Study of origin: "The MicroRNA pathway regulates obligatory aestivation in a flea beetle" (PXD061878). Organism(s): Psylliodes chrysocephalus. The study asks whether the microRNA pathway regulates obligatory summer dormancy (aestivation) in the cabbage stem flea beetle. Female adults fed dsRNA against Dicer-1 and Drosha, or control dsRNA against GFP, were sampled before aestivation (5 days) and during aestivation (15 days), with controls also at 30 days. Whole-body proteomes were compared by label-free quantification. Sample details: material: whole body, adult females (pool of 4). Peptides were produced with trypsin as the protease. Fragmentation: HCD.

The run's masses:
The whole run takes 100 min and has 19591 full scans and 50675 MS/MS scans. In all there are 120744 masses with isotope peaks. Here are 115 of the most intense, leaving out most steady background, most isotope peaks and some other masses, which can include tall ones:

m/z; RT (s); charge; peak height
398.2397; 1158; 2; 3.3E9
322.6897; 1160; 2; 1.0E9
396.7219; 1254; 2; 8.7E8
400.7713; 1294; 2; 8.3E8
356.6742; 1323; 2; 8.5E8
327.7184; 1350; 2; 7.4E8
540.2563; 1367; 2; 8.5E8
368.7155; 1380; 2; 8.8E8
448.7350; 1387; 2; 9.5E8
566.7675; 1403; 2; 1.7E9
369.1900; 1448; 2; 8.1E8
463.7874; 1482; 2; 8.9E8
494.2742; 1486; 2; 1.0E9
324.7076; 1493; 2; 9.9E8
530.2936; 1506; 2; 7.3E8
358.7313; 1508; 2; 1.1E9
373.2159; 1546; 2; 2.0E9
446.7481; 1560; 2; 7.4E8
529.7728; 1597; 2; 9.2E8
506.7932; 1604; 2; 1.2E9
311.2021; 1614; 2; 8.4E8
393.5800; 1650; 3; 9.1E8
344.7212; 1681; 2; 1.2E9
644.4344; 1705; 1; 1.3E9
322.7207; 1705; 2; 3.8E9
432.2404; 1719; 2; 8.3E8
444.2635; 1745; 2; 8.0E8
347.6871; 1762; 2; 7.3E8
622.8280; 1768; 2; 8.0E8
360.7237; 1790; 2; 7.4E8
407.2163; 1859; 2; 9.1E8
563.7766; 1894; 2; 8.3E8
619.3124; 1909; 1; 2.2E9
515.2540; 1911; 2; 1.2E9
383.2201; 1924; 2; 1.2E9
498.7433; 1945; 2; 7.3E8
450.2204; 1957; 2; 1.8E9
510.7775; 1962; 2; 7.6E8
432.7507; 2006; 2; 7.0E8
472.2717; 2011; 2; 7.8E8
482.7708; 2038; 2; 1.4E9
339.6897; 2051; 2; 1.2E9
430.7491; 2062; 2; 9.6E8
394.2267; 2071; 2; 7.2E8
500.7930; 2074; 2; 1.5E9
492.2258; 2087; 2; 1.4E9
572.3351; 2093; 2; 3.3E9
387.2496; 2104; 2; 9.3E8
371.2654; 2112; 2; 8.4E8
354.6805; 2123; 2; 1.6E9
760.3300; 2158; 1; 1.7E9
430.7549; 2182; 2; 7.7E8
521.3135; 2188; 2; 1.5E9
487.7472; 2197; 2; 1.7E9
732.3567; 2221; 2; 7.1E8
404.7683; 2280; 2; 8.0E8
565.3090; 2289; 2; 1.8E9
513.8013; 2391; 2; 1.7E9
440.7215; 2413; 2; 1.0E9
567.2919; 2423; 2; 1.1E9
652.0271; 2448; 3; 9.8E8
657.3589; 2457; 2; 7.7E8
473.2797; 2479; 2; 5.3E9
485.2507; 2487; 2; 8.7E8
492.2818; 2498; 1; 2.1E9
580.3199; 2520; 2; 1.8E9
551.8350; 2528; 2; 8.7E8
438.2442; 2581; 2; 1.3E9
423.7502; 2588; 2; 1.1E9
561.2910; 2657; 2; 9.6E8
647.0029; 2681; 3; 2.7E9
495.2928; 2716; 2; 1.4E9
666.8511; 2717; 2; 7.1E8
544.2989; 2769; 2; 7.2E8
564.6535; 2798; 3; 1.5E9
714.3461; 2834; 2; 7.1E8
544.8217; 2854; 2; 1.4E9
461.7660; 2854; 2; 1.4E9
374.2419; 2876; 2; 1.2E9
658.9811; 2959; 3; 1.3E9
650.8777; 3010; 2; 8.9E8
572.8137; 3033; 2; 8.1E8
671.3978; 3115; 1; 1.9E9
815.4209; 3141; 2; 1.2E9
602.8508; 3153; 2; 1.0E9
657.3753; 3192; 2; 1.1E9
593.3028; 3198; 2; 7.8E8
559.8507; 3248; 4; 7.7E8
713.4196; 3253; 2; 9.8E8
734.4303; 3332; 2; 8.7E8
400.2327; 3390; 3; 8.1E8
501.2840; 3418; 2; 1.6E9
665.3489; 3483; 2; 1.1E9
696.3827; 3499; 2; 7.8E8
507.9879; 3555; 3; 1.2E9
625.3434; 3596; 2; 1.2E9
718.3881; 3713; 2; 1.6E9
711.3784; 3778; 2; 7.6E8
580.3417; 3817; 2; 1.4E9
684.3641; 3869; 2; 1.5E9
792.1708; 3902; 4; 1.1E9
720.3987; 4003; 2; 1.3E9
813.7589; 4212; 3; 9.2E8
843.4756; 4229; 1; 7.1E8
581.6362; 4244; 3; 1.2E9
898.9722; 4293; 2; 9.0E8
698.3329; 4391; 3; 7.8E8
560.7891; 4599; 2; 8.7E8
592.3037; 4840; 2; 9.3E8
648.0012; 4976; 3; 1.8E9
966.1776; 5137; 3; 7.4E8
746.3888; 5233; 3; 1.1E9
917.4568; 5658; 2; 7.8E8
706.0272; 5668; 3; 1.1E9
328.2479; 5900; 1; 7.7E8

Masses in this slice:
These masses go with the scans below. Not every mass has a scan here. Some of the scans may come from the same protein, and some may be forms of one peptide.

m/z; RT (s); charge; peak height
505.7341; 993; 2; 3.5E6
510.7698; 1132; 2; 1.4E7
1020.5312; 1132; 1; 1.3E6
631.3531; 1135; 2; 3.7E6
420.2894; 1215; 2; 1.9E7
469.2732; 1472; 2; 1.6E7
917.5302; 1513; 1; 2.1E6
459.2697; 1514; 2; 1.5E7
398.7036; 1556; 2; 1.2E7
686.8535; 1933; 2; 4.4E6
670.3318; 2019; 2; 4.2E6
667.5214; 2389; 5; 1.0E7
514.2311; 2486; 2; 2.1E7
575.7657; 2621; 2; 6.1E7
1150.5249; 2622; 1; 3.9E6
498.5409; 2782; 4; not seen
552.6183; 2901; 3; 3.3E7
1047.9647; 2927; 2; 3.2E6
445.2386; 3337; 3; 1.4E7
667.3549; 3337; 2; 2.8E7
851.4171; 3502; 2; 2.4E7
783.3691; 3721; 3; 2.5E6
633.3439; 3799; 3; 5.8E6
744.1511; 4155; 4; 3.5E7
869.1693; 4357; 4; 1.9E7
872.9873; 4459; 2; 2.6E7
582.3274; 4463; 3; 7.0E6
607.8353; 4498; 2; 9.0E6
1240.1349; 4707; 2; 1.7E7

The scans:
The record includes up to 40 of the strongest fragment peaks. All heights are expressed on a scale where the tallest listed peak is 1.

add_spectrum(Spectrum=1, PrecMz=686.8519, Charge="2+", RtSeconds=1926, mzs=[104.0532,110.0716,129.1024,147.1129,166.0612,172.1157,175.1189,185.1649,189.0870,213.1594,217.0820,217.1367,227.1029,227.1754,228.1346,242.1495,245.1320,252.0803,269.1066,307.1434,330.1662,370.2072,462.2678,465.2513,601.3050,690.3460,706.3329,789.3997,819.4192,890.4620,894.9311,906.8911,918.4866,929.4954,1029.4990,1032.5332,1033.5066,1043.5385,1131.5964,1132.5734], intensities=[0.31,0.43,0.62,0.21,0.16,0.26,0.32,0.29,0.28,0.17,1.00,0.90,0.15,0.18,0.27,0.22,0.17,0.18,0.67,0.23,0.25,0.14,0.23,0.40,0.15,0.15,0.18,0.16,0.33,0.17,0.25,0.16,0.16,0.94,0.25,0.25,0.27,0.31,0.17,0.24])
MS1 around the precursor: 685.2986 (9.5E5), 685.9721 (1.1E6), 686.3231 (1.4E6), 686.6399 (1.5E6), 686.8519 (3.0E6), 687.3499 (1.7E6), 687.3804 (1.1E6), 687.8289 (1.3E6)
Annotated peaks: y1 at 147.11, y8 at 929.50, y8^2+ at 465.25, y9 at 1043.54, b2 at 217.08, b3 at 330.17, y1-H2O at 129.10, a2 at 189.09
Match: SEINPEIESLNK, 90%

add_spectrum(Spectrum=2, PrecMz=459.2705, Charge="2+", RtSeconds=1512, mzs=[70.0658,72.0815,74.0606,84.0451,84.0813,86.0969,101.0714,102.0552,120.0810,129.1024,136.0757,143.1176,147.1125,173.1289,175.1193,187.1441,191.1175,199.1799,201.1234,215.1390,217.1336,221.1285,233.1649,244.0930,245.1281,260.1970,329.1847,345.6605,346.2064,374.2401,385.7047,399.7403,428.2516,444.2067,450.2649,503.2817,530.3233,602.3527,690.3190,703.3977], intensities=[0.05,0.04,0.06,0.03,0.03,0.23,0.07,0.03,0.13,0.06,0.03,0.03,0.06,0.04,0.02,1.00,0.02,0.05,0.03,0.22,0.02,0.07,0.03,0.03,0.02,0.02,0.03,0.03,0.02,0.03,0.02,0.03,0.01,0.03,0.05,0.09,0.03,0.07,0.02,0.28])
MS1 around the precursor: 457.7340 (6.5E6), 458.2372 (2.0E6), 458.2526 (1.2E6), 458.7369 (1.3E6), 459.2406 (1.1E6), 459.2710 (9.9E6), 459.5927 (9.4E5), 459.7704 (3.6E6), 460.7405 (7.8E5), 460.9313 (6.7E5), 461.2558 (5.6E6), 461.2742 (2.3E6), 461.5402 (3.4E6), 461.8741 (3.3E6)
Annotated peaks: y1 at 147.11, y2 at 260.20, y3 at 374.24, y4 at 503.28, y5 at 602.35, y6 at 703.40, b2 at 215.14, y1-H2O at 129.10, y7-H2O^2+ at 399.74, a1 at 74.06, a2 at 187.14, precursor-H2O^2+ at 450.26, TV-CO internal at 173.13, TV internal at 201.12, EN internal at 244.09, TVEN internal at 444.21, imm V at 72.08, imm E-H2O at 84.05, imm K-NH3 at 84.08, imm L/I at 86.10, imm E at 102.06
Match: TLTVENLK, 99%

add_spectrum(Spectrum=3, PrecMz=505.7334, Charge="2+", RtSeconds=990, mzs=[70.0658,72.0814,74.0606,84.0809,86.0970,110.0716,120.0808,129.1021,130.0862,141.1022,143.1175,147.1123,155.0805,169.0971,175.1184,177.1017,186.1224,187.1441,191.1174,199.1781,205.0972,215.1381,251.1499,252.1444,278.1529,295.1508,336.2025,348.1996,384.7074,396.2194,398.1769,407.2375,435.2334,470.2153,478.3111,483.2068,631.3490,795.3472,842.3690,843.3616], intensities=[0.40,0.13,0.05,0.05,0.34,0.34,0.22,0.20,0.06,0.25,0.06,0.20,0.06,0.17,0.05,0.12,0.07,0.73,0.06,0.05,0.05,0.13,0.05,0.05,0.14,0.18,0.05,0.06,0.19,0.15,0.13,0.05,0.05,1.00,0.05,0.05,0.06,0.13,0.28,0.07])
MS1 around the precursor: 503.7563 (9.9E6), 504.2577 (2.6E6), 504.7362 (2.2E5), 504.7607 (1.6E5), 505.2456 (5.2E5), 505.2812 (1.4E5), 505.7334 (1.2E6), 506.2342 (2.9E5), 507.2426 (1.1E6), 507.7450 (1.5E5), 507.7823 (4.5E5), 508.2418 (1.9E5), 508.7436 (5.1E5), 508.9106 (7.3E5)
Annotated peaks: y1 at 147.11, y2 at 278.15, y7 at 842.37, y8^2+ at 470.22, b2 at 169.10, y1-H2O at 129.10, y1-NH3 at 130.09, a2 at 141.10, imm P at 70.07, imm T at 74.06, imm K-NH3 at 84.08
Match: APGYNTEMK, 98%

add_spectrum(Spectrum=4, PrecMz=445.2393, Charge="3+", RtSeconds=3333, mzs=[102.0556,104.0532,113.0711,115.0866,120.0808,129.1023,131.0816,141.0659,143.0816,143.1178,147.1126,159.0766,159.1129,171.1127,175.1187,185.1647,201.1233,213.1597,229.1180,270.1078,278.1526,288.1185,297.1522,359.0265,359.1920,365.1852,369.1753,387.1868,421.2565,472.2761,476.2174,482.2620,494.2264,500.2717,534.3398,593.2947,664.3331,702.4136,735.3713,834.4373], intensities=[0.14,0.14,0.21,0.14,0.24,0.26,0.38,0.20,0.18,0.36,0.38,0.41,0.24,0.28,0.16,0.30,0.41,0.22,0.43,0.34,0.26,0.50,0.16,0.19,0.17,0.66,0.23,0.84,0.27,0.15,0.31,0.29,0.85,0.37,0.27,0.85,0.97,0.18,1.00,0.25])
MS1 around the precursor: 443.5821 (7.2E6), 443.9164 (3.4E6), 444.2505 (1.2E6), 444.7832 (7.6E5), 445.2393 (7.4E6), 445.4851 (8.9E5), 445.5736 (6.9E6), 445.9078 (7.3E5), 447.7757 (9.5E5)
Annotated peaks: y1 at 147.11, y2 at 278.15, y3 at 365.19, y4 at 494.23, y5 at 593.29, y5^2+ at 297.15, y6 at 664.33, y7 at 735.37, y8 at 834.44, b2 at 159.08, b3 at 288.12, b4 at 387.19, b5 at 500.27, y1-H2O at 129.10, y4-H2O at 476.22, b2-H2O at 141.07, b3-H2O at 270.11, b4-H2O at 369.18, b5-H2O at 482.26, a2 at 131.08, a4 at 359.19, a5 at 472.28, AA-CO internal at 115.09, AA internal at 143.08, VA-CO internal at 143.12, VA internal at 171.11, VI-CO internal at 185.16, EV-CO internal at 201.12, VI internal at 213.16, EV internal at 229.12, imm E at 102.06, imm M at 104.05
Match: GTEVIVAAVESMK, 99%

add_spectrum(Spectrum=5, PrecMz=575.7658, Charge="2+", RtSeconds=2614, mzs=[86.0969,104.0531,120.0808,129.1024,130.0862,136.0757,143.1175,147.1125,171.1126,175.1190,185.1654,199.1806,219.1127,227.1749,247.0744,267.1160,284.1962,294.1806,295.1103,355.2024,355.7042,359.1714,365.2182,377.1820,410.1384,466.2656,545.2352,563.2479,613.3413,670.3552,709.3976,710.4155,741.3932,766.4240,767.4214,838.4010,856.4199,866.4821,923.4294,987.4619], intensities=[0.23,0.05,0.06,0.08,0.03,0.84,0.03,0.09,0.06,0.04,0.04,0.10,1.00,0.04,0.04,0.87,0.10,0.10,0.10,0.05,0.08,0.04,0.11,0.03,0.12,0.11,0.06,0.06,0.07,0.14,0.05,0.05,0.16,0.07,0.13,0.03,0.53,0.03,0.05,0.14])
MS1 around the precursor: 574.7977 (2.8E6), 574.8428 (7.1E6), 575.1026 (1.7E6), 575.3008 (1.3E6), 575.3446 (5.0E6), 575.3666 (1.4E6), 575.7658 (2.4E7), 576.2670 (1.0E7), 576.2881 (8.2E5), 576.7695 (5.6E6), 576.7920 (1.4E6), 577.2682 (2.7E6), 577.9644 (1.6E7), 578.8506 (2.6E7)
Annotated peaks: y1 at 147.11, y2 at 294.18, y3 at 365.22, y4 at 466.27, y6 at 670.36, y7 at 741.39, y8 at 856.42, y9 at 987.46, b2 at 295.11, b3 at 410.14, y1-H2O at 129.10, y1-NH3 at 130.09, y8-H2O at 838.40, a2 at 267.12, AF internal at 219.11, MD internal at 247.07, AGFT internal at 377.18, imm M at 104.05, imm F at 120.08, imm Y at 136.08
Match: YMDAGFTAFK, 99%

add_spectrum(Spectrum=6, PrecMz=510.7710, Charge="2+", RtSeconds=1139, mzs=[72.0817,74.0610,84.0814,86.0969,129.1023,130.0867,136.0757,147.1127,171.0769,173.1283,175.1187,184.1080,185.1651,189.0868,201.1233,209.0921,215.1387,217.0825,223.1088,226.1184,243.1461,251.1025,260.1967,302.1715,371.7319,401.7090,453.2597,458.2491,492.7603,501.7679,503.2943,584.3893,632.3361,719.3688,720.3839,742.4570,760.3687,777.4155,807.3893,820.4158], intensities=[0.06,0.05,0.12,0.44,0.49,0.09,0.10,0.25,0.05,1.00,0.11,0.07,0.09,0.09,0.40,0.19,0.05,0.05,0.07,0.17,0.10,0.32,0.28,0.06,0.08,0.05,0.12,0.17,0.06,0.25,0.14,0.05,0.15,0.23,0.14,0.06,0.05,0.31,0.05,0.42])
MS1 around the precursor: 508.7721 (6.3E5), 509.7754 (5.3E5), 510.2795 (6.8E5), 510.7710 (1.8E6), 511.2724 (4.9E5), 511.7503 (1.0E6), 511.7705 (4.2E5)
Annotated peaks: y1 at 175.12, y4 at 503.29, y5 at 632.34, y6 at 719.37, y7 at 820.42, b2 at 201.12, b3 at 302.17, y4-H2O^2+ at 243.15, y7-H2O^2+ at 401.71, y8-H2O^2+ at 458.25, a2 at 173.13, precursor-H2O^2+ at 501.77, TS-H2O internal at 171.08, TS internal at 189.09, LT internal at 215.14, SE internal at 217.08, imm T at 74.06, imm L/I at 86.10
Match: SLTSESQLR, 99%

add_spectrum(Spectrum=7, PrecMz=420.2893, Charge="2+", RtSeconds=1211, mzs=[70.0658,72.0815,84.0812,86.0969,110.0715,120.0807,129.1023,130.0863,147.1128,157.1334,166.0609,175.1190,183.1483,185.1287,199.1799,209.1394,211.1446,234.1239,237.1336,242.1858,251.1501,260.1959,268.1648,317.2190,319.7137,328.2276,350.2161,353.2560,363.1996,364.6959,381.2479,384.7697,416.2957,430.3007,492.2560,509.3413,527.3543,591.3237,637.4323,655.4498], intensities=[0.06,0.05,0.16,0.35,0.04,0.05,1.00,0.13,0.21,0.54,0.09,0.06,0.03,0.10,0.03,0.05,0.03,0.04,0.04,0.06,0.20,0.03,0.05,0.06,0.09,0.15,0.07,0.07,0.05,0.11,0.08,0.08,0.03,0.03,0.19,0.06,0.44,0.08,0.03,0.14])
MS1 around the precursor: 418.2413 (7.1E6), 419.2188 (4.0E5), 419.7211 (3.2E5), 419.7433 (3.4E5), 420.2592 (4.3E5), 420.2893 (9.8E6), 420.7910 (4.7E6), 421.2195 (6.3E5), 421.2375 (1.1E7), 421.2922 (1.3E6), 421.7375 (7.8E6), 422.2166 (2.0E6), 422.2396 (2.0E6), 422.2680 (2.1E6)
Annotated peaks: y1 at 147.11, y2 at 260.20, y3 at 317.22, y4 at 430.30, y5 at 527.35, y6 at 655.45, y6^2+ at 328.23, y7^2+ at 384.77, b2 at 185.13, y1-H2O at 129.10, y1-NH3 at 130.09, y2-H2O at 242.19, y6-NH3^2+ at 319.71, a2 at 157.13, PL-CO internal at 183.15, PL internal at 211.14, PLG internal at 268.16, PLGI internal at 381.25, imm P at 70.07, imm K-NH3 at 84.08, imm L/I at 86.10
Match: ALKPLGIK, 99%

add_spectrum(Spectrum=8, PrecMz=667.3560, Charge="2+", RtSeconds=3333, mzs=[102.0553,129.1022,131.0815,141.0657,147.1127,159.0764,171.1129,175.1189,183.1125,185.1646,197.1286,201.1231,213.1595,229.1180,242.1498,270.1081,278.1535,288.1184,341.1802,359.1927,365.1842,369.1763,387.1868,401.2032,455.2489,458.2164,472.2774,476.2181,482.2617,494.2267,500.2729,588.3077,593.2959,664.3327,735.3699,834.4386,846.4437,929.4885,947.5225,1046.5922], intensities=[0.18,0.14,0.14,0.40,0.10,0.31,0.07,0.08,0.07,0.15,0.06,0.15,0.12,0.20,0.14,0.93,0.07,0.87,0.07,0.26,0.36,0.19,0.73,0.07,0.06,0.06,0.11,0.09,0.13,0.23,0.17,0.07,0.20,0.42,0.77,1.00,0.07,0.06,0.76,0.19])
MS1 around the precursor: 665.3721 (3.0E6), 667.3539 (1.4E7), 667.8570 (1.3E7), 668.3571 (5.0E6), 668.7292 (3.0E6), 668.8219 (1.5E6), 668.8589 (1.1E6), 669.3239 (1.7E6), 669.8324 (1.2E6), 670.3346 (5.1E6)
Same neutral mass as scan 4, in a different charge state and at about the same time. Shared peaks include that scan's y1, y2, y3, y4, y5, y6, y7 and y8.
Annotated peaks: y1 at 147.11, y2 at 278.15, y3 at 365.18, y4 at 494.23, y5 at 593.30, y6 at 664.33, y7 at 735.37, y8 at 834.44, y9 at 947.52, y10 at 1046.59, b2 at 159.08, b3 at 288.12, b4 at 387.19, b5 at 500.27, y1-H2O at 129.10, y4-H2O at 476.22, b2-H2O at 141.07, b3-H2O at 270.11, b4-H2O at 369.18, b5-H2O at 482.26, a2 at 131.08, a4 at 359.19, a5 at 472.28, VA internal at 171.11, VI-CO internal at 185.16, EV-CO internal at 201.12, VI internal at 213.16, EV internal at 229.12, VAA internal at 242.15, imm E at 102.06
Match: GTEVIVAAVESMK, 99%

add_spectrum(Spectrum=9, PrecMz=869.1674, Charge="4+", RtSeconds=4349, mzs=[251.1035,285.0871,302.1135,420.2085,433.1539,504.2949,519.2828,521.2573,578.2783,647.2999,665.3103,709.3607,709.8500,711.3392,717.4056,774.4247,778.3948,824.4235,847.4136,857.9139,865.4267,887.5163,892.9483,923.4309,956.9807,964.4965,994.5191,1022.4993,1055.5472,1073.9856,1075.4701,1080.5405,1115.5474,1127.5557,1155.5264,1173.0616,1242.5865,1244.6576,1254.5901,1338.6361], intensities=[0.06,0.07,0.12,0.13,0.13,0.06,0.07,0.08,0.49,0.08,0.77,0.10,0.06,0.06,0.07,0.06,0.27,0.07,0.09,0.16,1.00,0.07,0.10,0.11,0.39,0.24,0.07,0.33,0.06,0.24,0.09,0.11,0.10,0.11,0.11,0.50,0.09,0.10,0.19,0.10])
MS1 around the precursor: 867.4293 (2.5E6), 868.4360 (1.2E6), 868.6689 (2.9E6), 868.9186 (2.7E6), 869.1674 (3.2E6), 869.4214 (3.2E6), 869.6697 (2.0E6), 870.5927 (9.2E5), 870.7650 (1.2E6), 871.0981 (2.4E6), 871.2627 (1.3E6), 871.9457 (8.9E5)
Annotated peaks: y4 at 420.21, y5 at 521.26, y6 at 578.28, y7 at 665.31, y8 at 778.39, y9 at 865.43, y10 at 964.50, y11 at 1127.56, y12 at 1242.59, b5 at 504.29, b8 at 717.41, b9 at 774.42, b10 at 887.52, b17^2+ at 892.95, b18^2+ at 956.98, b19^2+ at 1022.50, b20^2+ at 1115.55, b21^2+ at 1173.06, b22^2+ at 1254.59, y7-H2O at 647.30, y9-H2O at 847.41, b24-H2O^2+ at 1338.64, WD internal at 302.11, MWD internal at 433.15
Match: VVPHAGGVGLC(cam)EMVQHLQMWDYVSLSGTSEGK via the M+2 peak, 99%

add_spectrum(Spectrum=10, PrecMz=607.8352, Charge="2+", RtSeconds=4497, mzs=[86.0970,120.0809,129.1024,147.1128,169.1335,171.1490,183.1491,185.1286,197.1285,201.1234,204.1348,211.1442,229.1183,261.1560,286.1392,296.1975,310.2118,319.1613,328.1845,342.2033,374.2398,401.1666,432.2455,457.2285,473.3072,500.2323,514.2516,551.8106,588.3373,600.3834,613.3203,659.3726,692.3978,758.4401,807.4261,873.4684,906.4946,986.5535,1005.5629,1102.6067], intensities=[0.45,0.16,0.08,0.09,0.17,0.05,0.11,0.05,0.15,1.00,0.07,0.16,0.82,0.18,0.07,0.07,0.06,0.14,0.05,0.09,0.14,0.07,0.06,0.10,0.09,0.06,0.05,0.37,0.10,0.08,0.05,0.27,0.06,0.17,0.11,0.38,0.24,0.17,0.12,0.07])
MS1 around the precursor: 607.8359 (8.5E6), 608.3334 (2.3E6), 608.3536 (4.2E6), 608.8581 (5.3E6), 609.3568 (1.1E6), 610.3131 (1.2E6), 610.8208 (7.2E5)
Annotated peaks: y1 at 147.11, y2 at 261.16, y3 at 374.24, y4 at 473.31, y5 at 588.34, y6 at 659.37, y7 at 758.44, y8 at 873.47, y9 at 986.55, b2 at 229.12, b3 at 342.20, b4 at 457.23, y1-H2O at 129.10, a2 at 201.12, DVA internal at 286.14, LDV internal at 328.18, DVAD internal at 401.17, imm L/I at 86.10
Match: DLLDVADVLNK, 99%

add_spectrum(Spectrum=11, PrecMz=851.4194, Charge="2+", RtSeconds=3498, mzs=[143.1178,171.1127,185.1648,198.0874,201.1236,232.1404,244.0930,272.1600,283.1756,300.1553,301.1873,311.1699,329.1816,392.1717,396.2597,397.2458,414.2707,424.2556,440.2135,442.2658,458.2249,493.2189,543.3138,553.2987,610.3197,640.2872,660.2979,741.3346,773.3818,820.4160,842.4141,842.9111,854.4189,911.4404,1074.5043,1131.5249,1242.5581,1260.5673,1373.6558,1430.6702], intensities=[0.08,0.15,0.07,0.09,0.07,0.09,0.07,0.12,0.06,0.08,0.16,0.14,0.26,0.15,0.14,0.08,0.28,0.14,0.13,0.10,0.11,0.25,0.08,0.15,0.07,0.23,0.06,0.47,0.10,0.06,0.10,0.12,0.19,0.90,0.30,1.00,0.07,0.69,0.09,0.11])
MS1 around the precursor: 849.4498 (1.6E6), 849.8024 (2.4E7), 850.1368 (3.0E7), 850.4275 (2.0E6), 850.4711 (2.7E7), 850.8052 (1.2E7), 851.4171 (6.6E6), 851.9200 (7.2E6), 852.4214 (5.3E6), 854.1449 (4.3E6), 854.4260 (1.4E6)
Annotated peaks: y2 at 232.14, y3 at 392.17, y4 at 493.22, y5 at 640.29, y6 at 741.33, y7 at 854.42, y8 at 911.44, y9 at 1074.50, y10 at 1131.52, y11 at 1260.57, y12 at 1373.66, y13 at 1430.67, b2 at 171.11, b3 at 272.16, b4 at 329.18, b5 at 442.27, y11-H2O at 1242.56, b4-H2O at 311.17, b5-H2O at 424.26, b6-H2O at 553.30, b7-H2O at 610.32, b8-H2O at 773.38, a2 at 143.12, a4 at 301.19, a5 at 414.27, precursor-H2O^2+ at 842.41, precursor-NH3^2+ at 842.91, GLE internal at 300.16
Match: LGTGLEGYGLTFTC(cam)GR, 99%

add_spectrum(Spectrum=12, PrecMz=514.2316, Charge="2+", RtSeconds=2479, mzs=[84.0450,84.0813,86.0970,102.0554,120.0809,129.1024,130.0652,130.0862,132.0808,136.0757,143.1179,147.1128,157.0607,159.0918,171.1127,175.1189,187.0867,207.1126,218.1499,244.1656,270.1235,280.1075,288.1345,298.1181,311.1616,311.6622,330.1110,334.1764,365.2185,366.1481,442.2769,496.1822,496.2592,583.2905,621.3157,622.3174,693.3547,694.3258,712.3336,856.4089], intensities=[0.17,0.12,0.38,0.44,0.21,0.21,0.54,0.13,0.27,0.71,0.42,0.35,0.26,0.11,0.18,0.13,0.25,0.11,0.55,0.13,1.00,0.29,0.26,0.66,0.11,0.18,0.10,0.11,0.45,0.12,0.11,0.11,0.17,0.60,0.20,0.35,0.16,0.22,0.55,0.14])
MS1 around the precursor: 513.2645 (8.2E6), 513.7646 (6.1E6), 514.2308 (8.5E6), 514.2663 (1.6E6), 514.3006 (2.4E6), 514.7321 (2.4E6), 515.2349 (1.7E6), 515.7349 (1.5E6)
Annotated peaks: y1 at 147.11, y2 at 218.15, y3 at 365.22, y4 at 496.26, y5 at 583.29, y6 at 712.33, y1-H2O at 129.10, y1-NH3 at 130.09, y6-H2O at 694.33, b2-H2O at 298.12, a1 at 102.06, a2 at 288.13, SMF internal at 366.15, imm E-H2O at 84.05, imm K-NH3 at 84.08, imm F at 120.08, imm W at 159.09
Match: EWESMFAK, 99%

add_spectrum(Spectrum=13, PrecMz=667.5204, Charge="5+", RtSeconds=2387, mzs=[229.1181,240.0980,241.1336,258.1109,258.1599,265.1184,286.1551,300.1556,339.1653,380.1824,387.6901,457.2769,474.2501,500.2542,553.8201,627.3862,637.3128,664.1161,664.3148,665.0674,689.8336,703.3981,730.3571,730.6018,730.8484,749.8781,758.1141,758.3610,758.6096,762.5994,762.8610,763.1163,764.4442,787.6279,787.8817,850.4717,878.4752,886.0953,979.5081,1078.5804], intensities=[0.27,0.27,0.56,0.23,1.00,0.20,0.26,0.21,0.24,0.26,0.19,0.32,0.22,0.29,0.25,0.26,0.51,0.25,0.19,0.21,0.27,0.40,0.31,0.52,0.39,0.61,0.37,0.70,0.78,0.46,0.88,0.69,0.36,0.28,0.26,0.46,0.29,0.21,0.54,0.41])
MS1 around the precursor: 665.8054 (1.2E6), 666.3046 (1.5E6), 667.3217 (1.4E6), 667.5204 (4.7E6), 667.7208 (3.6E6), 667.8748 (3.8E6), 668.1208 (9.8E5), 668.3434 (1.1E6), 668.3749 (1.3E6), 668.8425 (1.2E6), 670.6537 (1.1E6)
Annotated peaks: y4 at 474.25, y5 at 637.31, y6^2+ at 387.69, y13^2+ at 749.88, y13^3+ at 500.25, y22^3+ at 886.10, b2 at 286.16, y4-NH3^2+ at 229.12, a2 at 258.16
Match: WVEYVDQQHEHFVHPTVIENAHYMAPR via the M+1 peak, 60%

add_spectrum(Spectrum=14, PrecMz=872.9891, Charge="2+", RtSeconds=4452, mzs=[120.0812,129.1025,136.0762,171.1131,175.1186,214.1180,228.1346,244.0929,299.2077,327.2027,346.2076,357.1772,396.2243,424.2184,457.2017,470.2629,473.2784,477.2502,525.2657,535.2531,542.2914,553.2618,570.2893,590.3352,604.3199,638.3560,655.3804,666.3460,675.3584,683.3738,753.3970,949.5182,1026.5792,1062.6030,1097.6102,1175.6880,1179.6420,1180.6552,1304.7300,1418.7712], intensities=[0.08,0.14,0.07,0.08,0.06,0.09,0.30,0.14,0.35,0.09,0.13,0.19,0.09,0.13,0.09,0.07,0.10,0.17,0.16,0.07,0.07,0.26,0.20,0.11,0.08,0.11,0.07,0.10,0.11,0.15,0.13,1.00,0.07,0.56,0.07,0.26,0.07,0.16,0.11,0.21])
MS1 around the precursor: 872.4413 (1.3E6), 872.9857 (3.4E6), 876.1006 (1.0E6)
Annotated peaks: y3 at 346.21, y4 at 477.25, y5 at 590.34, y6 at 753.40, y8 at 949.52, y9 at 1062.60, y10 at 1175.69, y11 at 1304.73, y12 at 1418.77, b2 at 171.11, b3 at 228.13, b4 at 327.20, b6 at 570.29, b7 at 683.37, y1-H2O at 129.10, b5-NH3 at 424.22, b6-NH3 at 553.26, b7-NH3 at 666.35, a4 at 299.21, a6 at 542.29, a7 at 655.38, VN internal at 214.12, NE internal at 244.09, NEI internal at 357.18, NEIL internal at 470.26, LPVY internal at 473.28, PVYLM internal at 604.32, PVYLMA internal at 675.36, imm Y at 136.08
Match: IGGVNEILPVYLMAQK, 99%

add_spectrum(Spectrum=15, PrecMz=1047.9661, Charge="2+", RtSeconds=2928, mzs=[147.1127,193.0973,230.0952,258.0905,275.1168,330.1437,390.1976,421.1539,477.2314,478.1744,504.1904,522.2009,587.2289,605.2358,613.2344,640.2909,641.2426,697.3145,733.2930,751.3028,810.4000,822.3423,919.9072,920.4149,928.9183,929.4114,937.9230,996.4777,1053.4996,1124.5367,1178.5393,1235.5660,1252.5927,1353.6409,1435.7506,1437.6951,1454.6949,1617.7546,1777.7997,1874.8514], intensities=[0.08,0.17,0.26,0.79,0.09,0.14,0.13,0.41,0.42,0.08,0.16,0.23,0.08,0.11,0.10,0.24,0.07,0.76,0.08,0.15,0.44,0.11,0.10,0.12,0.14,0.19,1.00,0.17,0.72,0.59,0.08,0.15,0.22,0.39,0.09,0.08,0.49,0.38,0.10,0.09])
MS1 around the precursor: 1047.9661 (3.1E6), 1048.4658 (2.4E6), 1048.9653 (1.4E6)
Annotated peaks: y1 at 147.11, y3 at 390.20, y4 at 477.23, y5 at 640.29, y6 at 697.31, y7 at 810.40, y8 at 996.48, y9 at 1053.50, y10 at 1124.54, y11 at 1252.59, y12 at 1353.64, y13 at 1454.69, y14 at 1617.75, y15 at 1777.80, y16 at 1874.85, y16^2+ at 937.92, b4 at 478.17, b5 at 641.24, y11-NH3 at 1235.57, y16-H2O^2+ at 928.92, y16-NH3^2+ at 929.41, a2 at 193.10, PC(cam)-CO internal at 230.10, PC(cam) internal at 258.09, YPC(cam) internal at 421.15, PC(cam)YT internal at 522.20, PC(cam)YTTQ internal at 751.30
Match: GYPC(cam)YTTQAGWLGYSNEK, 99%

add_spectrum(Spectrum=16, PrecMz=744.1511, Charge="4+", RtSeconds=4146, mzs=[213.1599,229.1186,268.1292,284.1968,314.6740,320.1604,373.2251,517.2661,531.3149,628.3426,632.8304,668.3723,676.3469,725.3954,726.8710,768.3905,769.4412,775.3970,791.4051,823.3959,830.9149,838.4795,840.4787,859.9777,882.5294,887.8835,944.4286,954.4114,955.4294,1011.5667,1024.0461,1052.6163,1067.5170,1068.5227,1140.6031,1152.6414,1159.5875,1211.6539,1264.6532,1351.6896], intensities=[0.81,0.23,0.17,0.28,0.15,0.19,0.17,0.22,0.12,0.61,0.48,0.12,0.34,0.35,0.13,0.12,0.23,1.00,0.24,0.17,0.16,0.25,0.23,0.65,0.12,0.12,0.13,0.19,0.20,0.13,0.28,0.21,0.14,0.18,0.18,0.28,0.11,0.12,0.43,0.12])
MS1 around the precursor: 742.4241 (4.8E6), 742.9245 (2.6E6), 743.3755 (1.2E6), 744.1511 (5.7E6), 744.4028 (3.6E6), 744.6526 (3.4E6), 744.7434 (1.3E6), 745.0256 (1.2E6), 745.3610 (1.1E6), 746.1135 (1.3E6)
Annotated peaks: y5 at 531.31, y6 at 668.37, y7 at 725.40, y8 at 838.48, y12 at 1264.65, y12^2+ at 632.83, y13 at 1351.69, y13^2+ at 676.35, y14^2+ at 726.87, y15^2+ at 775.40, y15^3+ at 517.27, b2 at 213.16, b3 at 284.20, y16-H2O^2+ at 830.91, PFK internal at 373.23, PLWIEE internal at 768.39, PFKPLW internal at 769.44
Match: VLAPFKPLWIEEPTSPDDVLGHAEIAK via the M+1 peak, 90%

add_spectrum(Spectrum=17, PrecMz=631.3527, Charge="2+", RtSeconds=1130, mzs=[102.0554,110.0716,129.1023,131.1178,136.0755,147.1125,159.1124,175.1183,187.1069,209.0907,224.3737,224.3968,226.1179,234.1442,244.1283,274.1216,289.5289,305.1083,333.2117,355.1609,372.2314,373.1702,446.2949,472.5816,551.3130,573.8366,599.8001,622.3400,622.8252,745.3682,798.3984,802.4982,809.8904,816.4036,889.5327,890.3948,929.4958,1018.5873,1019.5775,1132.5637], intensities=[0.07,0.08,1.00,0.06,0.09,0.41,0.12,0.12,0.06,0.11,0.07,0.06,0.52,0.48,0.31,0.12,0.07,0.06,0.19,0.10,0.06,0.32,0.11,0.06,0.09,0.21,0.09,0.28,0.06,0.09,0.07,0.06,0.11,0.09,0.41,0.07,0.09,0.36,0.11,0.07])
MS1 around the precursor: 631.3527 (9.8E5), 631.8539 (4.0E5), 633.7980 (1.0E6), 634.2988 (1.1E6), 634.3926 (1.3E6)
Annotated peaks: y1 at 147.11, y2 at 234.14, y3 at 333.21, y4 at 446.29, y8 at 802.50, y9 at 889.53, y11^2+ at 573.84, b2 at 244.13, b3 at 373.17, b8 at 816.40, b9 at 929.50, y1-H2O at 129.10, b2-H2O at 226.12, b3-H2O at 355.16, b8-H2O at 798.40, precursor-H2O^2+ at 622.34, VS-CO internal at 159.11, VS internal at 187.11, imm E at 102.06
Match: DKESGTVVIVSK, 99%

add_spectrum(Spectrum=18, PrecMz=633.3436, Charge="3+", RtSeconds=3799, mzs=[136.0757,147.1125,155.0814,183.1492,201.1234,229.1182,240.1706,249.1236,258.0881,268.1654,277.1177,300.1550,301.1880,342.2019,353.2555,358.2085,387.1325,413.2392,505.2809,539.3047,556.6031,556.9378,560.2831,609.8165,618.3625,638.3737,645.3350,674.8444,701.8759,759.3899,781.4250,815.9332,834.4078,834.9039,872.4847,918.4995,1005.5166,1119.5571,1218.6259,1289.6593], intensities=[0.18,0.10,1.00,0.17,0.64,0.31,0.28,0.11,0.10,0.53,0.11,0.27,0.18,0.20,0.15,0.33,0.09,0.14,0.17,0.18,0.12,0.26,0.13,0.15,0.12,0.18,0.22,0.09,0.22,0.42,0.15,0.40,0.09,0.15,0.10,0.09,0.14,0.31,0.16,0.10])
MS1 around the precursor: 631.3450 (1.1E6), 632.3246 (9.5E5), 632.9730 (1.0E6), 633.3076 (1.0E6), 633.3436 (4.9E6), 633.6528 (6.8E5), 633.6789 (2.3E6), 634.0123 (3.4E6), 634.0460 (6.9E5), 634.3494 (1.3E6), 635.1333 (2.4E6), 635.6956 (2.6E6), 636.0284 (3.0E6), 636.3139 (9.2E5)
Annotated peaks: y1 at 147.11, y3 at 301.19, y4 at 358.21, y5 at 505.28, y6 at 618.36, y7 at 781.43, y9 at 1005.52, y10 at 1119.56, y10^2+ at 560.28, y11 at 1218.63, y11^2+ at 609.82, y12 at 1289.66, y12^2+ at 645.34, y13^2+ at 701.88, y14^2+ at 759.39, y15^2+ at 815.93, b2 at 155.08, b3 at 268.17, a3 at 240.17, ID-CO internal at 201.12, ID internal at 229.12, DLA internal at 300.16, IID internal at 342.20, IDLA internal at 413.24, imm Y at 136.08
Match: GPIIDLAVNSHYLFGPGK, 99%

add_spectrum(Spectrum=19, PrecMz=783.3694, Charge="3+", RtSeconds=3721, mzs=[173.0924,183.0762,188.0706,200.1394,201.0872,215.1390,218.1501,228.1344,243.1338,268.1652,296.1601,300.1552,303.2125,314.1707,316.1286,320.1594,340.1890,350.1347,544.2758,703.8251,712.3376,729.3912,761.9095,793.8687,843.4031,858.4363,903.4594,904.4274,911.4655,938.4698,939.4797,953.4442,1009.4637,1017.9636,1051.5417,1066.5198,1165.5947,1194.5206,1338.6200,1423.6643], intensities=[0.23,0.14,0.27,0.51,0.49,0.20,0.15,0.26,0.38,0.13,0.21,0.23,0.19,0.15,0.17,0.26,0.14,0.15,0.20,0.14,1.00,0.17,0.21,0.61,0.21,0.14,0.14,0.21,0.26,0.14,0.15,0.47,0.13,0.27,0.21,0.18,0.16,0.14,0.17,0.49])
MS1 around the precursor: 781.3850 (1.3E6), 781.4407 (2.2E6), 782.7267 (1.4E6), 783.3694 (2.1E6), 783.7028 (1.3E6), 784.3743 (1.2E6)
Annotated peaks: y2 at 218.15, y6 at 712.34, y12 at 1423.66, y13^2+ at 793.87, y14^2+ at 843.40, y16^2+ at 953.44, y17^2+ at 1017.96, b2 at 201.09, b3 at 314.17, y2-H2O at 200.14, y12-NH3^2+ at 703.83, b2-H2O at 183.08, b3-H2O at 296.16, a2 at 173.09, LE-CO internal at 215.14, LE internal at 243.13, LEG internal at 300.16, EW internal at 316.13, GYV internal at 320.16, EGY internal at 350.13
Match: EALEGYVYPNGKEWESMFAK, 90%

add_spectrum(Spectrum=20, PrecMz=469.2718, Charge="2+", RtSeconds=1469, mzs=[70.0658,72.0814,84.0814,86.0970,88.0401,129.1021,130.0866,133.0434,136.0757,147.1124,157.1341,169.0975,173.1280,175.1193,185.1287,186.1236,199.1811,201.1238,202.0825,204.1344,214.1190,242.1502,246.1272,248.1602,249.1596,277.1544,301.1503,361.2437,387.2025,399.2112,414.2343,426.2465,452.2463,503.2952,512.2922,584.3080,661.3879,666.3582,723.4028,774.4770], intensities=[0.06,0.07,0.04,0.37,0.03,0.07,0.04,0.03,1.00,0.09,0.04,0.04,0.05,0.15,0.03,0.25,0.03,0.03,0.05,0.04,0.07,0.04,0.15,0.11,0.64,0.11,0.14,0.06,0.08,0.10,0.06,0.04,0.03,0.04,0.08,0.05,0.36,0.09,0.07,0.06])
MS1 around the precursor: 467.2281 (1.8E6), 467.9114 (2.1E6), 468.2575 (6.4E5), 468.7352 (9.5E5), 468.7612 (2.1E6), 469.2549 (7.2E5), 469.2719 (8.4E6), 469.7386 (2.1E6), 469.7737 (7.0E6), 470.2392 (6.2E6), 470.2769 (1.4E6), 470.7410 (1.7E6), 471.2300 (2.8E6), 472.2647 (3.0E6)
Annotated peaks: y1 at 147.11, y2 at 248.16, y3 at 361.24, y6 at 661.39, y7 at 774.48, b2 at 277.15, y1-H2O at 129.10, y1-NH3 at 130.09, a2 at 249.16, LS-CO internal at 173.13, NV-CO internal at 186.12, LS internal at 201.12, SN internal at 202.08, NV internal at 214.12, SNV internal at 301.15, LSNV internal at 414.23, imm V at 72.08, imm K-NH3 at 84.08, imm L/I at 86.10, imm Y at 136.08
Match: YLSNVITK, 99%

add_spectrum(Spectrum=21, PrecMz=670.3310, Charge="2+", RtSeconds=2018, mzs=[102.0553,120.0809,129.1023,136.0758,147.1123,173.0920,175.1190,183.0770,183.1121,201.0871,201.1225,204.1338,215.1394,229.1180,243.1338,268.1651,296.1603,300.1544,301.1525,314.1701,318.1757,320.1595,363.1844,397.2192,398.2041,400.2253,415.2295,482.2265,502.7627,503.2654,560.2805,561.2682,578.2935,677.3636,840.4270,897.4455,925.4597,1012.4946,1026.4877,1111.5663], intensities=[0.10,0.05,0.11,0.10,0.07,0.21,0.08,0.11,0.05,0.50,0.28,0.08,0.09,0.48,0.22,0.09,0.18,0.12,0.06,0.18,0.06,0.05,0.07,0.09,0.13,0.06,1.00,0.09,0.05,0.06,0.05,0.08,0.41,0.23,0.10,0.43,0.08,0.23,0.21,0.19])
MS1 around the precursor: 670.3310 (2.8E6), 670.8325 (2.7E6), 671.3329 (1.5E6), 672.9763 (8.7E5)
Relative to scan 19, the neutral mass is about 1008.44 Da lighter. Recurring here: that scan's b2 and b3. Shifted by that mass: that scan's y12 to 415.23 (y4 here).
Annotated peaks: y1 at 147.11, y2 at 204.13, y3 at 318.18, y4 at 415.23, y5 at 578.29, y6 at 677.36, y7 at 840.43, y8 at 897.45, y9 at 1026.49, b2 at 201.09, b3 at 314.17, y1-H2O at 129.10, y3-NH3 at 301.15, y4-H2O at 397.22, y4-NH3 at 398.20, y5-NH3 at 561.27, b2-H2O at 183.08, b3-H2O at 296.16, b5-H2O at 482.23, a1 at 102.06, a2 at 173.09, LE-CO internal at 215.14, LE internal at 243.13, LEG internal at 300.15, GYV internal at 320.16, imm Y at 136.08
Match: EALEGYVYPNGK, 99%

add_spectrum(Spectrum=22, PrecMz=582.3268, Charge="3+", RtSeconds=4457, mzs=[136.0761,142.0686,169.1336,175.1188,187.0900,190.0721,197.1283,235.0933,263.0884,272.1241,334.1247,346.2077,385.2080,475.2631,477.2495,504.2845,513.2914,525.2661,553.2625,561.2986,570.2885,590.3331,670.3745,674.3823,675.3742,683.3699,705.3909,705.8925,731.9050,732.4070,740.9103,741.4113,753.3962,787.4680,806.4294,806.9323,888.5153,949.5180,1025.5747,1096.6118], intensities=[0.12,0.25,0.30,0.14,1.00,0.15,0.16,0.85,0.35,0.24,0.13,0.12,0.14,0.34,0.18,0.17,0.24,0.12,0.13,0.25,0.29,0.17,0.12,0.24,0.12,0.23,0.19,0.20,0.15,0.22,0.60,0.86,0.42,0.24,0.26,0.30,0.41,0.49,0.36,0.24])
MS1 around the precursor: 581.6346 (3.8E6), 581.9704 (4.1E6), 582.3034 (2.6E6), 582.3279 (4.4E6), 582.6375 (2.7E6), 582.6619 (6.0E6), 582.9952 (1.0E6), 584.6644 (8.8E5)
The same neutral mass as scan 14, in a different charge state and at about the same time. Shared peaks include scan 14's b6, b7, y3, y4, y5, y6 and y8.
Annotated peaks: y3 at 346.21, y4 at 477.25, y5 at 590.33, y6 at 753.40, y8 at 949.52, y8^2+ at 475.26, b6 at 570.29, b7 at 683.37, b6-NH3 at 553.26, imm Y at 136.08
Match: IGGVNEILPVYLMAQK, 90%
Probable second peptide in the scan: MMAAELAHTLLSLGER (3+, m/z 581.64): y1 at 175.12, b2 at 263.09, b3 at 334.12, y5 at 561.30, y6 at 674.38, y7 at 787.47, y8 at 888.52, y9 at 1025.57, y10 at 1096.61

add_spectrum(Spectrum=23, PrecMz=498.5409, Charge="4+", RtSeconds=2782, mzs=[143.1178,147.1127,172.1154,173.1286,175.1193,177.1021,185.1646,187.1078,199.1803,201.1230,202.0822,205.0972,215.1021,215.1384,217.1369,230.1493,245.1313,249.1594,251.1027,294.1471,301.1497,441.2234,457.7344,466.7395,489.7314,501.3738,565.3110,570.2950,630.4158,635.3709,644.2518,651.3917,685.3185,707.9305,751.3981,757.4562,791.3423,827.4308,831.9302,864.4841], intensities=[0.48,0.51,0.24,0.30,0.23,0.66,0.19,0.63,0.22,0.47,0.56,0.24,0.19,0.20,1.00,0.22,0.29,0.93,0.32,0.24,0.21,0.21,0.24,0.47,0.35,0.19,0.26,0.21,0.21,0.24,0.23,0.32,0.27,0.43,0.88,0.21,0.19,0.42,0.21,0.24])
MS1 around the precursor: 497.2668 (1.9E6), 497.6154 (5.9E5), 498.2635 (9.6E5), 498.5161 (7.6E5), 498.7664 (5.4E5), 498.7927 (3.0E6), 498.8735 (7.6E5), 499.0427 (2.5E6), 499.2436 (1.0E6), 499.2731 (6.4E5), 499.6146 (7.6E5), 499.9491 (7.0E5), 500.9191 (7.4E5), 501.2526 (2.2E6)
Annotated peaks: y1 at 147.11, y4 at 501.37, y5 at 630.42, y11^2+ at 651.39, y12^2+ at 707.93, y13^2+ at 757.46, a2 at 249.16
Match: YLSNVITKEEALELLKK, 90%

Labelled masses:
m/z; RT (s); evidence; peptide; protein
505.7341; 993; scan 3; APGYNTEMK; Mitochondrial enolase superfamily member 1 (A0A9P0G2T3)
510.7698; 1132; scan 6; SLTSESQLR; Mitochondrial enolase superfamily member 1 (A0A9P0G2T3)
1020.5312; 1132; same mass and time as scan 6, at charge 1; SLTSESQLR; Mitochondrial enolase superfamily member 1 (A0A9P0G2T3)
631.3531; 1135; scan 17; DKESGTVVIVSK; GrpE protein homolog (A0A9P0D754)
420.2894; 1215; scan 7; ALKPLGIK; Mitochondrial enolase superfamily member 1 (A0A9P0G2T3)
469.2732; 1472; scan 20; YLSNVITK; Mitochondrial enolase superfamily member 1 (A0A9P0G2T3)
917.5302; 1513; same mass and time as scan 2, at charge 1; TLTVENLK; Mitochondrial enolase superfamily member 1 (A0A9P0G2T3)
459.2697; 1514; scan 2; TLTVENLK; Mitochondrial enolase superfamily member 1 (A0A9P0G2T3)
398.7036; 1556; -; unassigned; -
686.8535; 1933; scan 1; SEINPEIESLNK; GrpE protein homolog (A0A9P0D754)
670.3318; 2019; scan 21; EALEGYVYPNGK; Mitochondrial enolase superfamily member 1 (A0A9P0G2T3)
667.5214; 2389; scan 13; WVEYVDQQHEHFVHPTVIENAHYMAPR via the M+1 peak (uncertain); Mitochondrial enolase superfamily member 1 (A0A9P0G2T3), if the peptide is right
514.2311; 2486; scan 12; EWESMFAK; Mitochondrial enolase superfamily member 1 (A0A9P0G2T3)
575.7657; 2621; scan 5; YMDAGFTAFK; Mitochondrial enolase superfamily member 1 (A0A9P0G2T3)
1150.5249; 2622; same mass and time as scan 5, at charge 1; YMDAGFTAFK; Mitochondrial enolase superfamily member 1 (A0A9P0G2T3)
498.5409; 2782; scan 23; YLSNVITKEEALELLKK; Mitochondrial enolase superfamily member 1 (A0A9P0G2T3)
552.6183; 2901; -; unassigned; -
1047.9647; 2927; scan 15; GYPC(cam)YTTQAGWLGYSNEK; Mitochondrial enolase superfamily member 1 (A0A9P0G2T3)
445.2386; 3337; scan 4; GTEVIVAAVESMK; Mitochondrial enolase superfamily member 1 (A0A9P0G2T3)
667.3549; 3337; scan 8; GTEVIVAAVESMK; Mitochondrial enolase superfamily member 1 (A0A9P0G2T3)
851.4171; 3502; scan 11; LGTGLEGYGLTFTC(cam)GR; Mitochondrial enolase superfamily member 1 (A0A9P0G2T3)
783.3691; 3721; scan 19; EALEGYVYPNGKEWESMFAK; Mitochondrial enolase superfamily member 1 (A0A9P0G2T3)
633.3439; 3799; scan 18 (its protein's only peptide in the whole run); GPIIDLAVNSHYLFGPGK; FXNA-like protease (A0A9P0GIS0) (rests on one peptide)
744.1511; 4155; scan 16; VLAPFKPLWIEEPTSPDDVLGHAEIAK via the M+1 peak; Mitochondrial enolase superfamily member 1 (A0A9P0G2T3)
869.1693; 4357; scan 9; VVPHAGGVGLC(cam)EMVQHLQMWDYVSLSGTSEGK via the M+2 peak; Mitochondrial enolase superfamily member 1 (A0A9P0G2T3)
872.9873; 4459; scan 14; IGGVNEILPVYLMAQK; Mitochondrial enolase superfamily member 1 (A0A9P0G2T3)
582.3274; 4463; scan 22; IGGVNEILPVYLMAQK; Mitochondrial enolase superfamily member 1 (A0A9P0G2T3)
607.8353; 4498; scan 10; DLLDVADVLNK; GrpE protein homolog (A0A9P0D754)
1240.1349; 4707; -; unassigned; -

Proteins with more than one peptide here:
- Scans 1, 10 and 17: 3 peptides of GrpE protein homolog (PSYICH_LOCUS11710, A0A9P0D754). These scans cover residues 51-62, 110-120 and 184-195 of its 214 residues.
- Scans 2, 3, 4, 5, 6, 7, 8, 9, 11, 12, 14, 15, 16, 19, 20, 21, 22 and 23: 16 peptides of Mitochondrial enolase superfamily member 1 (PSYICH_LOCUS1405, A0A9P0G2T3). These scans cover residues 100-107, 145-173, 194-202, 254-270, 286-303, 311-320, 366-400, 432-447, 452-483, 511-519 and 521-540 of its 551 residues. Scan 13 may belong here too.